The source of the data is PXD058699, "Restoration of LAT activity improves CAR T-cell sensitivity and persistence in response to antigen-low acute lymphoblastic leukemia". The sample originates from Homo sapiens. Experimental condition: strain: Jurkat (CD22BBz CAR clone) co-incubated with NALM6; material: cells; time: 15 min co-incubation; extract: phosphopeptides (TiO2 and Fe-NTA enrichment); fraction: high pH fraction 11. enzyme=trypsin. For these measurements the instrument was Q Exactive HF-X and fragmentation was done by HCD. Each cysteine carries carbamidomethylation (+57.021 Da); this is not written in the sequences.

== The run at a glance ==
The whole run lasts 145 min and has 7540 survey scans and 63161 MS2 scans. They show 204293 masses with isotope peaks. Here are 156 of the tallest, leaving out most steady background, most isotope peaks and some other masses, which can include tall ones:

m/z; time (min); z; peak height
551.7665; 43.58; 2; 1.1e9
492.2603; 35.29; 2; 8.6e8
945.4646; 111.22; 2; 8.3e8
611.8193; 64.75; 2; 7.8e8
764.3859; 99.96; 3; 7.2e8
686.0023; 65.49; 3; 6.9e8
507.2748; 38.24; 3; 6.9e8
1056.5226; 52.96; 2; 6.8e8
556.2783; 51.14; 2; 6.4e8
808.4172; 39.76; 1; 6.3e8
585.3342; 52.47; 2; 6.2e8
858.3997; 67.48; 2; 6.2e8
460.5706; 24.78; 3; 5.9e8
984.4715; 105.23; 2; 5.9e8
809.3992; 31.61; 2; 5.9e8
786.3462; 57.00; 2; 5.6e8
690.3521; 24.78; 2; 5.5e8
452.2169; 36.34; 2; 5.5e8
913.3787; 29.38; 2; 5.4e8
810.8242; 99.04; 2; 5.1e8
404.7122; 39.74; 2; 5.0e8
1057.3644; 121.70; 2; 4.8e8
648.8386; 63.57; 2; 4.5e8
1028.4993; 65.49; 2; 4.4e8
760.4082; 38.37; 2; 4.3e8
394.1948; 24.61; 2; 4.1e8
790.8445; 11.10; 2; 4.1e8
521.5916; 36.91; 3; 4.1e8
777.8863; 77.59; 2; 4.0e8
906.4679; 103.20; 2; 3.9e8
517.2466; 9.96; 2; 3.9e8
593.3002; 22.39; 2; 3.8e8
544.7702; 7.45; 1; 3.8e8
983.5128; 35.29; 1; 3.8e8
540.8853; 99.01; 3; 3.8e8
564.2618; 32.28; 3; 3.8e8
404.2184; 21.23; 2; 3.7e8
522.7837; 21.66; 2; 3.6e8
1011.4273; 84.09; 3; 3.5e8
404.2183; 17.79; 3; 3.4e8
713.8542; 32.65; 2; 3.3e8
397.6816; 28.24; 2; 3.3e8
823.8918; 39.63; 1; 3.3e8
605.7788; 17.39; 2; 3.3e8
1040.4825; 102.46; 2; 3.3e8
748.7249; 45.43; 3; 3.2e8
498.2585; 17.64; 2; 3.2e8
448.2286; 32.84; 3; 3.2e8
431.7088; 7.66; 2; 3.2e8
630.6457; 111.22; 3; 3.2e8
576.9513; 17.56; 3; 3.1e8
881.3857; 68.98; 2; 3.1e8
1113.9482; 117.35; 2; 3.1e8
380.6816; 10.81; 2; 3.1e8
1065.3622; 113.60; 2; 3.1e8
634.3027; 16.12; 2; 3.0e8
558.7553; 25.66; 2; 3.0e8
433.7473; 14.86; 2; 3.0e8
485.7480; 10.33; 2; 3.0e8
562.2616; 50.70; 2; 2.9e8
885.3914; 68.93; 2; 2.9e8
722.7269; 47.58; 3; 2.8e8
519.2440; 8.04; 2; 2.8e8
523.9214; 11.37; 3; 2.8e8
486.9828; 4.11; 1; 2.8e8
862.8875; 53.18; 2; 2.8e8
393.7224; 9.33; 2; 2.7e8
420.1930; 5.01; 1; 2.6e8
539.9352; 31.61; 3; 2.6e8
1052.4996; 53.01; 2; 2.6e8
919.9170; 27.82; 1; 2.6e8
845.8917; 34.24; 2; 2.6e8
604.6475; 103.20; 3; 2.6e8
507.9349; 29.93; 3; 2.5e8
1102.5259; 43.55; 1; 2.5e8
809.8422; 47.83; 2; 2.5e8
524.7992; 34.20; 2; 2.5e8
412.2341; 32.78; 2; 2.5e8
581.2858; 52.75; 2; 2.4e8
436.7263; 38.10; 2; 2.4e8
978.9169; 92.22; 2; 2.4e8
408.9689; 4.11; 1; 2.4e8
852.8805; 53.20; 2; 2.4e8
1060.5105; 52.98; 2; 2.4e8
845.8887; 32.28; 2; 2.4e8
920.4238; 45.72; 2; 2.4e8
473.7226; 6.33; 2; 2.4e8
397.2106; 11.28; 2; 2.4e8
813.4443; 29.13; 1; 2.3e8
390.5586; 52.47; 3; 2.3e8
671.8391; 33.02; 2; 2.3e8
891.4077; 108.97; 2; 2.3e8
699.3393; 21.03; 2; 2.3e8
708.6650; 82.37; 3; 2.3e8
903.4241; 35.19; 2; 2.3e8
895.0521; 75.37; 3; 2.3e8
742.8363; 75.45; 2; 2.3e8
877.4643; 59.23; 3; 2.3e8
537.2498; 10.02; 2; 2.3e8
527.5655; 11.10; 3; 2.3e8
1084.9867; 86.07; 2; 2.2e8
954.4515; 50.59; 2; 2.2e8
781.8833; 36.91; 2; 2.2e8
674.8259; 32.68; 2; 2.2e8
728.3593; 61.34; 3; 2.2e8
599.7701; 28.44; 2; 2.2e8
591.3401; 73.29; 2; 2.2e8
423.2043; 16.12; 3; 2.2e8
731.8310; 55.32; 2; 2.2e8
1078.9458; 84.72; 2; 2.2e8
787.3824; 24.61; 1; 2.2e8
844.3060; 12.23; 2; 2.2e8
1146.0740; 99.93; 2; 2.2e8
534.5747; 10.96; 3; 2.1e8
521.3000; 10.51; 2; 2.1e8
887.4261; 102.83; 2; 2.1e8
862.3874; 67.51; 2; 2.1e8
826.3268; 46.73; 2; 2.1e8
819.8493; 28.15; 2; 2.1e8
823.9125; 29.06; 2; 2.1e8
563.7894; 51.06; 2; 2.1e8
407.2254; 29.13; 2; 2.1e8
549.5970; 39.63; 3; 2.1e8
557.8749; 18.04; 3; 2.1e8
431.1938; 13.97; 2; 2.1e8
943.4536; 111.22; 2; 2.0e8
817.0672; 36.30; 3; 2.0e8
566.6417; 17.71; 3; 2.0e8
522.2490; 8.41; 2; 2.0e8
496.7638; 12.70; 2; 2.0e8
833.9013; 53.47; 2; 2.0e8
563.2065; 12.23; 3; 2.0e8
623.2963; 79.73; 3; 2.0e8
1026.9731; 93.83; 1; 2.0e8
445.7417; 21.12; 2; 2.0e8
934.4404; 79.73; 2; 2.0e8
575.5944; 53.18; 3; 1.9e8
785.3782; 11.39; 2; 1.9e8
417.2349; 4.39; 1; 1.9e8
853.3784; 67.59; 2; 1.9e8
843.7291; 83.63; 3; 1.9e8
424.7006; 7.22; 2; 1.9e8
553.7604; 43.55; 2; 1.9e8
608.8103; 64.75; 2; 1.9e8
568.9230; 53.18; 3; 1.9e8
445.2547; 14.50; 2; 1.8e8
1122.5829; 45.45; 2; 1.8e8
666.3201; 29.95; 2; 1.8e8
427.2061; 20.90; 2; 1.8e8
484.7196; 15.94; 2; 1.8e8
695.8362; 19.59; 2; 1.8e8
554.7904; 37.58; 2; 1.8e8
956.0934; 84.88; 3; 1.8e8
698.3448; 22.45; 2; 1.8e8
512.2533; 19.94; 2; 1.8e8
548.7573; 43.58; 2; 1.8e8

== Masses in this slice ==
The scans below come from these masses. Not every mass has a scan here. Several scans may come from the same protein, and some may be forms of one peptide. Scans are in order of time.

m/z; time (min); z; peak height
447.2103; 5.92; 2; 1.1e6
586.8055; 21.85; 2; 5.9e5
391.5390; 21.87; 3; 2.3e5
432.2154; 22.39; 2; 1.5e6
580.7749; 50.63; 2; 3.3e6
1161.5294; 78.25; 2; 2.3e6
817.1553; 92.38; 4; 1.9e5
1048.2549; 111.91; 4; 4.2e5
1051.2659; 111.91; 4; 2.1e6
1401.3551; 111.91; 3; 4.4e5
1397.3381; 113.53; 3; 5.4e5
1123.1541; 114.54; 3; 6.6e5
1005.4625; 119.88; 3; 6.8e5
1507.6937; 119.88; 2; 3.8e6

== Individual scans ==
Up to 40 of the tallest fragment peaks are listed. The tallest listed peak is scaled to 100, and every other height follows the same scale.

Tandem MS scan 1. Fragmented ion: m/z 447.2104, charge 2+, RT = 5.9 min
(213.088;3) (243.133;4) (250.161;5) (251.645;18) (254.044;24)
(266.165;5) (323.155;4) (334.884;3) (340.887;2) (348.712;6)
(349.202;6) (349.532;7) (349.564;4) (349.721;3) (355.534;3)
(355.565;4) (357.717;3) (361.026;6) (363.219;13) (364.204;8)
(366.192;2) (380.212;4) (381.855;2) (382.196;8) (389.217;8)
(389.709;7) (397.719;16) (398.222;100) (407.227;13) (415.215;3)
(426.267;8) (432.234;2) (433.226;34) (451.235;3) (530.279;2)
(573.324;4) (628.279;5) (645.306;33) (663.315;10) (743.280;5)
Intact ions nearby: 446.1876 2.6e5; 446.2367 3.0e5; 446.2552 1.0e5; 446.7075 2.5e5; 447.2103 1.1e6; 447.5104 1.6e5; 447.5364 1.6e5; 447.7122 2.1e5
Proposed sequence: R[+6.0201]SNS[+79.9663]PDK[+4.0251]
Probability correct: 0.99
What each peak is: 213.088 is int. PD | 250.161 is b2 | 266.165 is y2 | 323.155 is b6-H3PO4 2+ | 363.219 is y3 | 364.204 is b3 | 398.222 is prec-H3PO4 2+ | 432.234 is y4-H3PO4 | 433.226 is b4-H3PO4 | 530.279 is b5-H3PO4 | 645.306 is b6-H3PO4 | 743.280 is b6

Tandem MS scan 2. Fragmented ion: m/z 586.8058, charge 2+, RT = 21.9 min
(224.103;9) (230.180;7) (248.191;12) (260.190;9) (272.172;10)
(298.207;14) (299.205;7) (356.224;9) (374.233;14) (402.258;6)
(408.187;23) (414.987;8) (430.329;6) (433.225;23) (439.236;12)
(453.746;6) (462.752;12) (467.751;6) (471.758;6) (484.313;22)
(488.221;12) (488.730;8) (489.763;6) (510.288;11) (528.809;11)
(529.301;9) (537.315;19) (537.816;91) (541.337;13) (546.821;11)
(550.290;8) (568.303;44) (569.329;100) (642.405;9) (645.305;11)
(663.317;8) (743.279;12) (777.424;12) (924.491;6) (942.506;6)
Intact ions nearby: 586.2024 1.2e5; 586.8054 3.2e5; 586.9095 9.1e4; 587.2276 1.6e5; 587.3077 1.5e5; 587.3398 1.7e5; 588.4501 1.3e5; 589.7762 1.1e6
Proposed sequence: R[+6.0201]SNS[+79.9663]PDK[+4.0251]FK[+4.0251]
Probability correct: 0.85
Close rivals: R[+6.0201]S[+79.9663]NSPDK[+4.0251]FK[+4.0251] [0.15]
What each peak is under the best match: 298.207 is y2 | 356.224 is y6-H3PO4 2+ | 430.329 is y3 | 433.225 is b4-H3PO4 | 462.752 is b8-H3PO4 2+ | 537.816 is prec-H3PO4 2+ | 642.405 is y5 | 645.305 is b6-H3PO4 | 743.279 is b6 | 777.424 is b7-H3PO4 | 924.491 is b8-H3PO4

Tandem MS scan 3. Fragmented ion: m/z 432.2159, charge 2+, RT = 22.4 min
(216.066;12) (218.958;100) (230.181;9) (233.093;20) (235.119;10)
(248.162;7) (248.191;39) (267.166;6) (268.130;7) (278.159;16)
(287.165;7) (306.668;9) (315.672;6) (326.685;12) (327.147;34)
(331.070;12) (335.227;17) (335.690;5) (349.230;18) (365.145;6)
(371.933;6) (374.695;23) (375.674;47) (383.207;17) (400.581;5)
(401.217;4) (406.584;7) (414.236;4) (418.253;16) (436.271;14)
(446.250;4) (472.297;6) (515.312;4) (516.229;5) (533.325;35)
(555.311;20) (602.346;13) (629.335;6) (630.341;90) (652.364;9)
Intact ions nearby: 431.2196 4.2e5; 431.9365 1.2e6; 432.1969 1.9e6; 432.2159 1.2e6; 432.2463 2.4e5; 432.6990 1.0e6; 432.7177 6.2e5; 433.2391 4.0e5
Proposed sequence: IPHS[+79.9663]PAR[+6.0201]
Probability correct: 0.99
What each peak is: 278.159 is y5-H3PO4 2+ | 326.685 is y6-H3PO4 2+ | 327.147 is y5 2+ | 349.230 is y3 | 375.674 is y6 2+ | 418.253 is y4-H3PO4 | 516.229 is y4 | 555.311 is y5-H3PO4 | 652.364 is y6-H3PO4

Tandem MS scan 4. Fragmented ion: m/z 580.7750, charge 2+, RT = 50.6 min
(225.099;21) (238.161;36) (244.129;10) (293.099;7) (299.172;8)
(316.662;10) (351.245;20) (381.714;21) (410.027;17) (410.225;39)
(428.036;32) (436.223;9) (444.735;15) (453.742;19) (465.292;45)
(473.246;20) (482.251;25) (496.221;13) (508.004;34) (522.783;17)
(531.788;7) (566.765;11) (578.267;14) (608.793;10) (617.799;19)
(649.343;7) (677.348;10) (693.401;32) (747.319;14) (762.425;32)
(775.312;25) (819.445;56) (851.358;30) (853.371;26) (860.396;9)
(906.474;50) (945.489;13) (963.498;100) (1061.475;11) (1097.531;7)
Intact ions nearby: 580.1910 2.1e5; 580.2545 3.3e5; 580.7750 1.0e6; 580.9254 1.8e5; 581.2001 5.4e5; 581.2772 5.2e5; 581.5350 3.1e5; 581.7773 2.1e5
Proposed sequence: VGSGS[+79.9663]LDNLGR[+6.0201]
Probability correct: 0.99
What each peak is: 238.161 is y2 | 244.129 is b3 | 351.245 is y3 | 381.714 is y7-H3PO4 2+ | 410.225 is y8-H3PO4 2+ | 453.742 is y9-H3PO4 2+ | 465.292 is y4 | 482.251 is y10-H3PO4 2+ | 531.788 is prec-H3PO4 2+ | 693.401 is y6 | 762.425 is y7-H3PO4 | 819.445 is y8-H3PO4 | 860.396 is y7 | 906.474 is y9-H3PO4 | 963.498 is y10-H3PO4 | 1061.475 is y10

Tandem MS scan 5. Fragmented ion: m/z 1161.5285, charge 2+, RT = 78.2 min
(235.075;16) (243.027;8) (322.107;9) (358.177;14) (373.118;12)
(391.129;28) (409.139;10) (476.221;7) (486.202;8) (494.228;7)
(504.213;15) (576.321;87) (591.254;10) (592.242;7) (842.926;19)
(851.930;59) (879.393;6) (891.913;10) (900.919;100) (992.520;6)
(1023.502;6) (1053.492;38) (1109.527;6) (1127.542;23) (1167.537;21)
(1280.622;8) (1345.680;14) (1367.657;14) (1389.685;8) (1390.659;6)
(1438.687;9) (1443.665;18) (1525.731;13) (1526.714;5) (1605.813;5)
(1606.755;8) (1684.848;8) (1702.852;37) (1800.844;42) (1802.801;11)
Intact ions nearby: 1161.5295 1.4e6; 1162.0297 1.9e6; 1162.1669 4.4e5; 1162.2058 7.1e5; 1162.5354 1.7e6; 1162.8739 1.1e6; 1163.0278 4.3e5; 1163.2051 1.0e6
Proposed sequence: SM[+15.9949]SSIPPYPASSLASSS[+79.9663]PPGSGR[+6.0201]
Probability correct: 0.40
Close rivals: SM[+15.9949]SSIPPYPASSLAS[+79.9663]SSPPGSGR[+6.0201] [0.30]; SM[+15.9949]SSIPPYPASSLASS[+79.9663]SPPGSGR[+6.0201] [0.15]; something unlisted [0.15]
What each peak is under the best match: 235.075 is b2 | 322.107 is b3 | 358.177 is int. PPY | 391.129 is b4-H2O | 409.139 is b4 | 504.213 is b5-H2O | 576.321 is y6 | 851.930 is y18-H3PO4 2+ | 879.393 is b8 | 891.913 is y18-H2O 2+ | 900.919 is y18 2+ | 1345.680 is y15-H3PO4 | 1443.665 is y15 | 1605.813 is y17-H3PO4 | 1702.852 is y18-H3PO4 | 1800.844 is y18

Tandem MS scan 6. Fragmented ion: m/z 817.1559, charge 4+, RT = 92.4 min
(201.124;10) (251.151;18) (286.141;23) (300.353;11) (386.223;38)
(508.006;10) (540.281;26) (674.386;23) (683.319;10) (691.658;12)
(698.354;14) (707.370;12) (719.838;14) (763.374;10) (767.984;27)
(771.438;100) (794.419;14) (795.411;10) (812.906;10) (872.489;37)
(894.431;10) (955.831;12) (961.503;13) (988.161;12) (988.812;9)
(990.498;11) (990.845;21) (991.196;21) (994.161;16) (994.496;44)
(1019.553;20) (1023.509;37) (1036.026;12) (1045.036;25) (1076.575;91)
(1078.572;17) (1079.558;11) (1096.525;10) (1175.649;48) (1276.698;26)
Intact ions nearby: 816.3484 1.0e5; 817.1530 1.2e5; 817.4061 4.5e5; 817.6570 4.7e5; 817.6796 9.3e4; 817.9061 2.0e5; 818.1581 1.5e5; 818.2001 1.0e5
Proposed sequence: TPSPSSSRPIS[+79.9663]PGLSYASHTVGFTPPTSLTR
Probability correct: 0.40
Close rivals: TPSPSS[+79.9663]SRPISPGLSYASHTVGFTPPTSLTR [0.15]; TPSPSSS[+79.9663]RPISPGLSYASHTVGFTPPTSLTR [0.15]; TPSPS[+79.9663]SSRPISPGLSYASHTVGFTPPTSLTR [0.15]; something unlisted [0.15]
What each peak is under the best match: 201.124 is int. LS | 286.141 is b3 | 386.223 is y7 2+ | 540.281 is b11-H3PO4 2+ | 674.386 is y6 | 707.370 is y13 2+ | 771.438 is y7 | 812.906 is prec-NH3 4+ | 872.489 is y8 | 994.161 is y28 3+ | 994.496 is y28 3+ iso1 | 1019.553 is y9 | 1036.026 is y20-H2O 2+ | 1045.036 is y20 2+ | 1076.575 is y10 | 1079.558 is b11-H3PO4 | 1175.649 is y11 | 1276.698 is y12

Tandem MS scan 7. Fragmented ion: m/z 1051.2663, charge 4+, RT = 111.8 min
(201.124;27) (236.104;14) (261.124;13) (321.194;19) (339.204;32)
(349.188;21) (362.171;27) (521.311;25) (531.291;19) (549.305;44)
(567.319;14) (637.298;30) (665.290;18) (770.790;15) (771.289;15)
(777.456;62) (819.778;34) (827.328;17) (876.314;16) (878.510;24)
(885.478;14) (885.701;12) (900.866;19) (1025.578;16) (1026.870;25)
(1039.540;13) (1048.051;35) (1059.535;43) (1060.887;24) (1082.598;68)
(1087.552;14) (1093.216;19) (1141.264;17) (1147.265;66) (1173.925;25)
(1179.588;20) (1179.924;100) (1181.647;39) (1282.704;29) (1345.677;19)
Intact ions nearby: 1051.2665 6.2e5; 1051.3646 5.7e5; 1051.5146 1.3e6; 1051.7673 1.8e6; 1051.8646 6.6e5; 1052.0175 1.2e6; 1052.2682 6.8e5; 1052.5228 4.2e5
Proposed sequence: TVSS[+79.9663]PIPYTPS[+79.9663]PSSSR[+6.0201]PISPGLSYASHTVGFTPPTSLTR[+6.0201]
Probability correct: 0.45
Close rivals: TVS[+79.9663]SPIPYTPS[+79.9663]PSSSR[+6.0201]PISPGLSYASHTVGFTPPTSLTR[+6.0201] [0.10]; TVS[+79.9663]SPIPYTPSPSSSR[+6.0201]PIS[+79.9663]PGLSYASHTVGFTPPTSLTR[+6.0201] [0.10]; TVS[+79.9663]SPIPYT[+79.9663]PSPSSSR[+6.0201]PISPGLSYASHTVGFTPPTSLTR[+6.0201] [0.05]; something unlisted [0.30]
What each peak is under the best match: 201.124 is b2 | 261.124 is int. PY | 362.171 is int. PYT | 567.319 is b6-H3PO4 | 637.298 is a6 | 665.290 is b6 | 777.456 is y7 | 878.510 is y8 | 1025.578 is y9 | 1039.540 is y20-NH3 2+ | 1048.051 is y20 2+ | 1059.535 is y30 3+ | 1082.598 is y10 | 1093.216 is y31 3+ | 1179.924 is y33 3+ | 1282.704 is y12

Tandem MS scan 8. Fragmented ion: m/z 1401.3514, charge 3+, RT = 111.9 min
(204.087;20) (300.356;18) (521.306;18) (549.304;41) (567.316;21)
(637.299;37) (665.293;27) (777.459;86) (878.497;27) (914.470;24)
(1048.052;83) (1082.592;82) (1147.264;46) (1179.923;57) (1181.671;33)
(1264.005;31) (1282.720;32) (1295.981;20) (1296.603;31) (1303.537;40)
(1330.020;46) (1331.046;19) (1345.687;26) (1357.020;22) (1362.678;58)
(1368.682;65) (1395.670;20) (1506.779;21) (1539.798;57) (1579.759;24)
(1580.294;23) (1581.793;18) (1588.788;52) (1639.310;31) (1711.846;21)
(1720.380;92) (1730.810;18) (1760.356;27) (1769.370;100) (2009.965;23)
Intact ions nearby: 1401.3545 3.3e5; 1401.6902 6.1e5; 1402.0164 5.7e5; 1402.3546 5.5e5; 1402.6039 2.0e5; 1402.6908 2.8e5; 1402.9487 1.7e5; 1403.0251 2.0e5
Proposed sequence: TVSS[+79.9663]PIPYTPSPSSSR[+6.0201]PIS[+79.9663]PGLSYASHTVGFTPPTSLTR[+6.0201]
Probability correct: 0.55
Close rivals: TVS[+79.9663]SPIPYTPSPSSSR[+6.0201]PIS[+79.9663]PGLSYASHTVGFTPPTSLTR[+6.0201] [0.10]; T[+79.9663]VSSPIPYTPSPSSSR[+6.0201]PIS[+79.9663]PGLSYASHTVGFTPPTSLTR[+6.0201] [0.10]; TVS[+79.9663]SPIPYTPS[+79.9663]PSSSR[+6.0201]PISPGLSYASHTVGFTPPTSLTR[+6.0201] [0.05]; something unlisted [0.20]
What each peak is under the best match: 567.316 is b6-H3PO4 | 637.299 is a6 | 665.293 is b6 | 777.459 is y7 | 878.497 is y8 | 914.470 is y17 2+ | 1048.052 is y20 2+ | 1082.592 is y10 | 1181.671 is y11 | 1282.720 is y12 | 1368.682 is prec-H3PO4 3+ | 1395.670 is prec-NH3 3+ | 1506.779 is y14 | 1539.798 is y30-H3PO4 2+ | 1579.759 is y30-H2O 2+ | 1580.294 is y30-NH3 2+ | 1588.788 is y30 2+ | 1639.310 is y31 2+ | 1711.846 is y32-H2O 2+ | 1720.380 is y33-H3PO4 2+ | 1730.810 is b16 | 1760.356 is y33-H2O 2+ | 1769.370 is y33 2+ | 2009.965 is b19-H3PO4

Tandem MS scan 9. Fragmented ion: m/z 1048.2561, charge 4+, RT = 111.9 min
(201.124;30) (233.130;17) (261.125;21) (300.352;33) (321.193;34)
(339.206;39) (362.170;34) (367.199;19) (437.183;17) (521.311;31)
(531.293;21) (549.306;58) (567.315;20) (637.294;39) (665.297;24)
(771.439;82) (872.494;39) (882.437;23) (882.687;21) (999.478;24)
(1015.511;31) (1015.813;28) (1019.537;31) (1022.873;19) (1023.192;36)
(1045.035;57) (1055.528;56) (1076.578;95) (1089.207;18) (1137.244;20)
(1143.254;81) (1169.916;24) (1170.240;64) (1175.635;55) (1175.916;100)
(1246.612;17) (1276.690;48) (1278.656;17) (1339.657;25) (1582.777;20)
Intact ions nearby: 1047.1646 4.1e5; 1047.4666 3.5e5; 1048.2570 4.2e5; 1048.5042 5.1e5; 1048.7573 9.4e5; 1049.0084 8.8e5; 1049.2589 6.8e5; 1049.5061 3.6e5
Proposed sequence: TVSS[+79.9663]PIPYTPSPSSSRPIS[+79.9663]PGLSYASHTVGFTPPTSLTR
Probability correct: 0.50
Close rivals: TVS[+79.9663]SPIPYTPSPSSSRPIS[+79.9663]PGLSYASHTVGFTPPTSLTR [0.10]; TVS[+79.9663]SPIPYTPS[+79.9663]PSSSRPISPGLSYASHTVGFTPPTSLTR [0.10]; something unlisted [0.30]
What each peak is under the best match: 201.124 is b2 | 233.130 is int. PY-CO | 261.125 is int. PY | 362.170 is int. PYT | 567.315 is b6-H3PO4 | 637.294 is a6 | 665.297 is b6 | 771.439 is y7 | 872.494 is y8 | 1019.537 is y9 | 1045.035 is y20 2+ | 1055.528 is y30 3+ | 1076.578 is y10 | 1089.207 is y31 3+ | 1175.635 is y11 | 1175.916 is y33 3+ | 1276.690 is y12 | 1582.777 is y30 2+

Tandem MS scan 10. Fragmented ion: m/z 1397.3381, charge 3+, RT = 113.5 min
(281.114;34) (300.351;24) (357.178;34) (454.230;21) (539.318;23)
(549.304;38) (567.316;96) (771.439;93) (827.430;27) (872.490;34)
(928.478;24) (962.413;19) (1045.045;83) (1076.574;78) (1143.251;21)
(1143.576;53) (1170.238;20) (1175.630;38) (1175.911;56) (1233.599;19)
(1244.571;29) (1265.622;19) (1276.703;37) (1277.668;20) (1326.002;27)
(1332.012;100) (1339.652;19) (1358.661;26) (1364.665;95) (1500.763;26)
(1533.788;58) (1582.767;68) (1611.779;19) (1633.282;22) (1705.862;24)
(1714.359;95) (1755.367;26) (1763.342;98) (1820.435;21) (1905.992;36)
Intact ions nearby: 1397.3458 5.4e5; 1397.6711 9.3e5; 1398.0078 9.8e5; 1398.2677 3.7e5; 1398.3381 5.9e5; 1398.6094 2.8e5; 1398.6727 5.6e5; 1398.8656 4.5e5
Proposed sequence: TVSS[+79.9663]PIPYTPSPSSSRPIS[+79.9663]PGLSYASHTVGFTPPTSLTR
Probability correct: 0.70
Close rivals: TVS[+79.9663]SPIPYTPSPSSSRPIS[+79.9663]PGLSYASHTVGFTPPTSLTR [0.10]; T[+79.9663]VSSPIPYTPSPSSSRPIS[+79.9663]PGLSYASHTVGFTPPTSLTR [0.05]; something unlisted [0.15]
What each peak is under the best match: 357.178 is b4-H3PO4 | 454.230 is b5-H3PO4 | 567.316 is b6-H3PO4 | 771.439 is y7 | 827.430 is b8-H3PO4 | 872.490 is y8 | 928.478 is b9-H3PO4 | 1045.045 is y20 2+ | 1076.574 is y10 | 1175.630 is y11 | 1233.599 is y23 2+ | 1276.703 is y12 | 1364.665 is prec-H3PO4 3+ | 1500.763 is y14 | 1533.788 is y30-H3PO4 2+ | 1582.767 is y30 2+ | 1633.282 is y31 2+ | 1714.359 is y33-H3PO4 2+ | 1763.342 is y33 2+

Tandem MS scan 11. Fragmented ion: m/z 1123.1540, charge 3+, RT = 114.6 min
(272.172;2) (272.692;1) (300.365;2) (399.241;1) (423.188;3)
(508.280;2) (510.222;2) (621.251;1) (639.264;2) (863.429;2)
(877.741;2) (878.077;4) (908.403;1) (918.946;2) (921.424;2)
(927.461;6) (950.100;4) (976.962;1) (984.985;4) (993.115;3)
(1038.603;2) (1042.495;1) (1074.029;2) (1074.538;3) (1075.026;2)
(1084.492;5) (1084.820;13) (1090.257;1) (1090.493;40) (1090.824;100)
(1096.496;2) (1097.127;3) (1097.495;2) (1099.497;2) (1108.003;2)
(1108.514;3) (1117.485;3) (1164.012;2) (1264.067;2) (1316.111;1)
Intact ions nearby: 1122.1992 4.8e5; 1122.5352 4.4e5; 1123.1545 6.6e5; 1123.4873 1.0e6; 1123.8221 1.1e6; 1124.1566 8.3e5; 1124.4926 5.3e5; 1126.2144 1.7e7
Proposed sequence: [-17.0265]-QLSES[+79.9663]ESSLEMDDERYFNEMSAQGLRPR
Probability correct: 0.40
Close rivals: [-17.0265]-QLS[+79.9663]ESESSLEMDDERYFNEMSAQGLRPR [0.35]; [-17.0265]-QLSESES[+79.9663]SLEMDDERYFNEMSAQGLRPR [0.05]; [-17.0265]-QLSESESS[+79.9663]LEMDDERYFNEMSAQGLRPR [0.05]
What each peak is under the best match: 272.172 is y2 | 399.241 is y7 2+ | 423.188 is b4-H2O | 508.280 is y9 2+ | 510.222 is b5-H3PO4 | 639.264 is b6-H3PO4 | 918.946 is y15-NH3 2+ | 927.461 is y15 2+ | 984.985 is y16 2+ | 1042.495 is y17 2+ | 1090.493 is prec-H3PO4 3+ | 1090.824 is prec-H3PO4 3+ iso1 | 1099.497 is y18-NH3 2+ | 1108.003 is y18 2+ | 1108.514 is y18 2+ iso1 | 1117.485 is prec-NH3 3+ | 1164.012 is y19-NH3 2+ | 1264.067 is y21-NH3 2+ | 1316.111 is y22 2+

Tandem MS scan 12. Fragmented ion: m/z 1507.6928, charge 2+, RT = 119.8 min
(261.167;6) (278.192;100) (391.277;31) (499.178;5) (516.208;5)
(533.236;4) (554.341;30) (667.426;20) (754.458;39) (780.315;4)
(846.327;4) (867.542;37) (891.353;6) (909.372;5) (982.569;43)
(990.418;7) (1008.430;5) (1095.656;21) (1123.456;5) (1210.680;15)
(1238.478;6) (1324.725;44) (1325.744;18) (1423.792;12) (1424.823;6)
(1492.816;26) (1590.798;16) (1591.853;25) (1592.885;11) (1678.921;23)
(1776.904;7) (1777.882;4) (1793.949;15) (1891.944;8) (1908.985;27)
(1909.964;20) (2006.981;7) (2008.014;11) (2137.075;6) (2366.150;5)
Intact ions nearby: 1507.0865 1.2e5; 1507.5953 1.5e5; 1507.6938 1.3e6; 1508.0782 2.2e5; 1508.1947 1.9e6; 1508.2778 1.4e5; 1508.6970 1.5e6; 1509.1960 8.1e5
Proposed sequence: YTQGTGGDEVDDSVS[+79.9663]VNDIDLSLYIPR[+6.0201]
Probability correct: 0.98
What each peak is: 261.167 is y2-NH3 | 278.192 is y2 | 391.277 is y3 | 533.236 is b5-H2O | 554.341 is y4 | 667.426 is y5 | 754.458 is y6 | 780.315 is b8 | 867.542 is y7 | 891.353 is b9-H2O | 982.569 is y8 | 990.418 is b10-H2O | 1008.430 is b10 | 1095.656 is y9 | 1123.456 is b11 | 1210.680 is y10 | 1238.478 is b12 | 1324.725 is y11 | 1423.792 is y12 | 1492.816 is y13-H3PO4 | 1590.798 is y13 | 1678.921 is y15-H3PO4 | 1776.904 is y15 | 1793.949 is y16-H3PO4 | 1908.985 is y17-H3PO4 | 2137.075 is y19-H3PO4 | 2366.150 is y22-H3PO4

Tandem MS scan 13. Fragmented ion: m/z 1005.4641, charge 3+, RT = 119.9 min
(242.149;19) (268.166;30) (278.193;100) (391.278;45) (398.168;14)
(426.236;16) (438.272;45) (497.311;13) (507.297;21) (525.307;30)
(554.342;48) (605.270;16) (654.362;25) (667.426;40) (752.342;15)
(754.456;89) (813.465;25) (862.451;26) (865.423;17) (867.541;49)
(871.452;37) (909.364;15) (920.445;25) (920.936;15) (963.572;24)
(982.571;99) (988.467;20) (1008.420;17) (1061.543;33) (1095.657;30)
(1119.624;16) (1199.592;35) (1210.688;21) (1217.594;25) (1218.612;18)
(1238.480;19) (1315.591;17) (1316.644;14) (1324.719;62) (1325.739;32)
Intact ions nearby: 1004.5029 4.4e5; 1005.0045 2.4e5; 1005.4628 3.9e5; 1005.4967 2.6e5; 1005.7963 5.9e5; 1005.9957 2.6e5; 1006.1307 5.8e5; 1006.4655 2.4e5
Same neutral mass as scan 12, at another charge and at about the same time. Shared peaks include scan 12's y4, y5, y6, y7, y8, y9, y10 and y11.
Proposed sequence: YTQGTGGDEVDDSVS[+79.9663]VNDIDLSLYIPR[+6.0201]
Probability correct: 0.70
Close rivals: YTQGTGGDEVDDS[+79.9663]VSVNDIDLSLYIPR[+6.0201] [0.25]
What each peak is under the best match: 278.193 is y2 | 391.278 is y3 | 554.342 is y4 | 654.362 is y11-NH3 2+ | 667.426 is y5 | 754.456 is y6 | 867.541 is y7 | 909.364 is b9 | 982.571 is y8 | 1008.420 is b10 | 1095.657 is y9 | 1210.688 is y10 | 1238.480 is b12 | 1324.719 is y11

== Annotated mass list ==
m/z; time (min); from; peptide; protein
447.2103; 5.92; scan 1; R[+6.0201]SNS[+79.9663]PDK[+4.0251]; CCDC6
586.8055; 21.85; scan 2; R[+6.0201]SNS[+79.9663]PDK[+4.0251]FK[+4.0251] (site uncertain); CCDC6
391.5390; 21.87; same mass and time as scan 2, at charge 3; R[+6.0201]SNS[+79.9663]PDK[+4.0251]FK[+4.0251] (site uncertain); CCDC6
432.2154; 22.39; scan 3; IPHS[+79.9663]PAR[+6.0201]; PPFIA1
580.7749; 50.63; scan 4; VGSGS[+79.9663]LDNLGR[+6.0201]; PPFIA1
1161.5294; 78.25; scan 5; SM[+15.9949]SSIPPYPASSLASSS[+79.9663]PPGSGR[+6.0201] (site uncertain); PPFIA1
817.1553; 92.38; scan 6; TPSPSSSRPIS[+79.9663]PGLSYASHTVGFTPPTSLTR (only a guess); CCDC6, if the peptide is right
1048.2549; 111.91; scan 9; TVSS[+79.9663]PIPYTPSPSSSRPIS[+79.9663]PGLSYASHTVGFTPPTSLTR (uncertain); CCDC6, if the peptide is right
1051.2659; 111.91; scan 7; TVSS[+79.9663]PIPYTPS[+79.9663]PSSSR[+6.0201]PISPGLSYASHTVGFTPPTSLTR[+6.0201] (only a guess); CCDC6, if the peptide is right
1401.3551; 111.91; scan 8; TVSS[+79.9663]PIPYTPSPSSSR[+6.0201]PIS[+79.9663]PGLSYASHTVGFTPPTSLTR[+6.0201] (uncertain); CCDC6, if the peptide is right
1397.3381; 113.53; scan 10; TVSS[+79.9663]PIPYTPSPSSSRPIS[+79.9663]PGLSYASHTVGFTPPTSLTR (site uncertain); CCDC6
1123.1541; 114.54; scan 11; [-17.0265]-QLSES[+79.9663]ESSLEMDDERYFNEMSAQGLRPR (site uncertain); CCDC6
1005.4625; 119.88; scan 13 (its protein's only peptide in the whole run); YTQGTGGDEVDDSVS[+79.9663]VNDIDLSLYIPR[+6.0201] (site uncertain); ZC3H15 (rests on one peptide)
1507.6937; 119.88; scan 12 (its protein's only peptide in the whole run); YTQGTGGDEVDDSVS[+79.9663]VNDIDLSLYIPR[+6.0201]; ZC3H15 (rests on one peptide)

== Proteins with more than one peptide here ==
- Scans 1, 2, 10 and 11: 4 peptides of Coiled-coil domain-containing protein 6 (CCDC6, Q16204). These scans cover residues 321-387 and 416-424 of its 474 residues. Scans 6, 7, 8 and 9 may belong here too.
- Scans 3, 4 and 5: 3 peptides of Liprin-alpha-1 (PPFIA1, Q13136). These scans cover residues 664-674, 677-699 and 705-711 of its 1202 residues.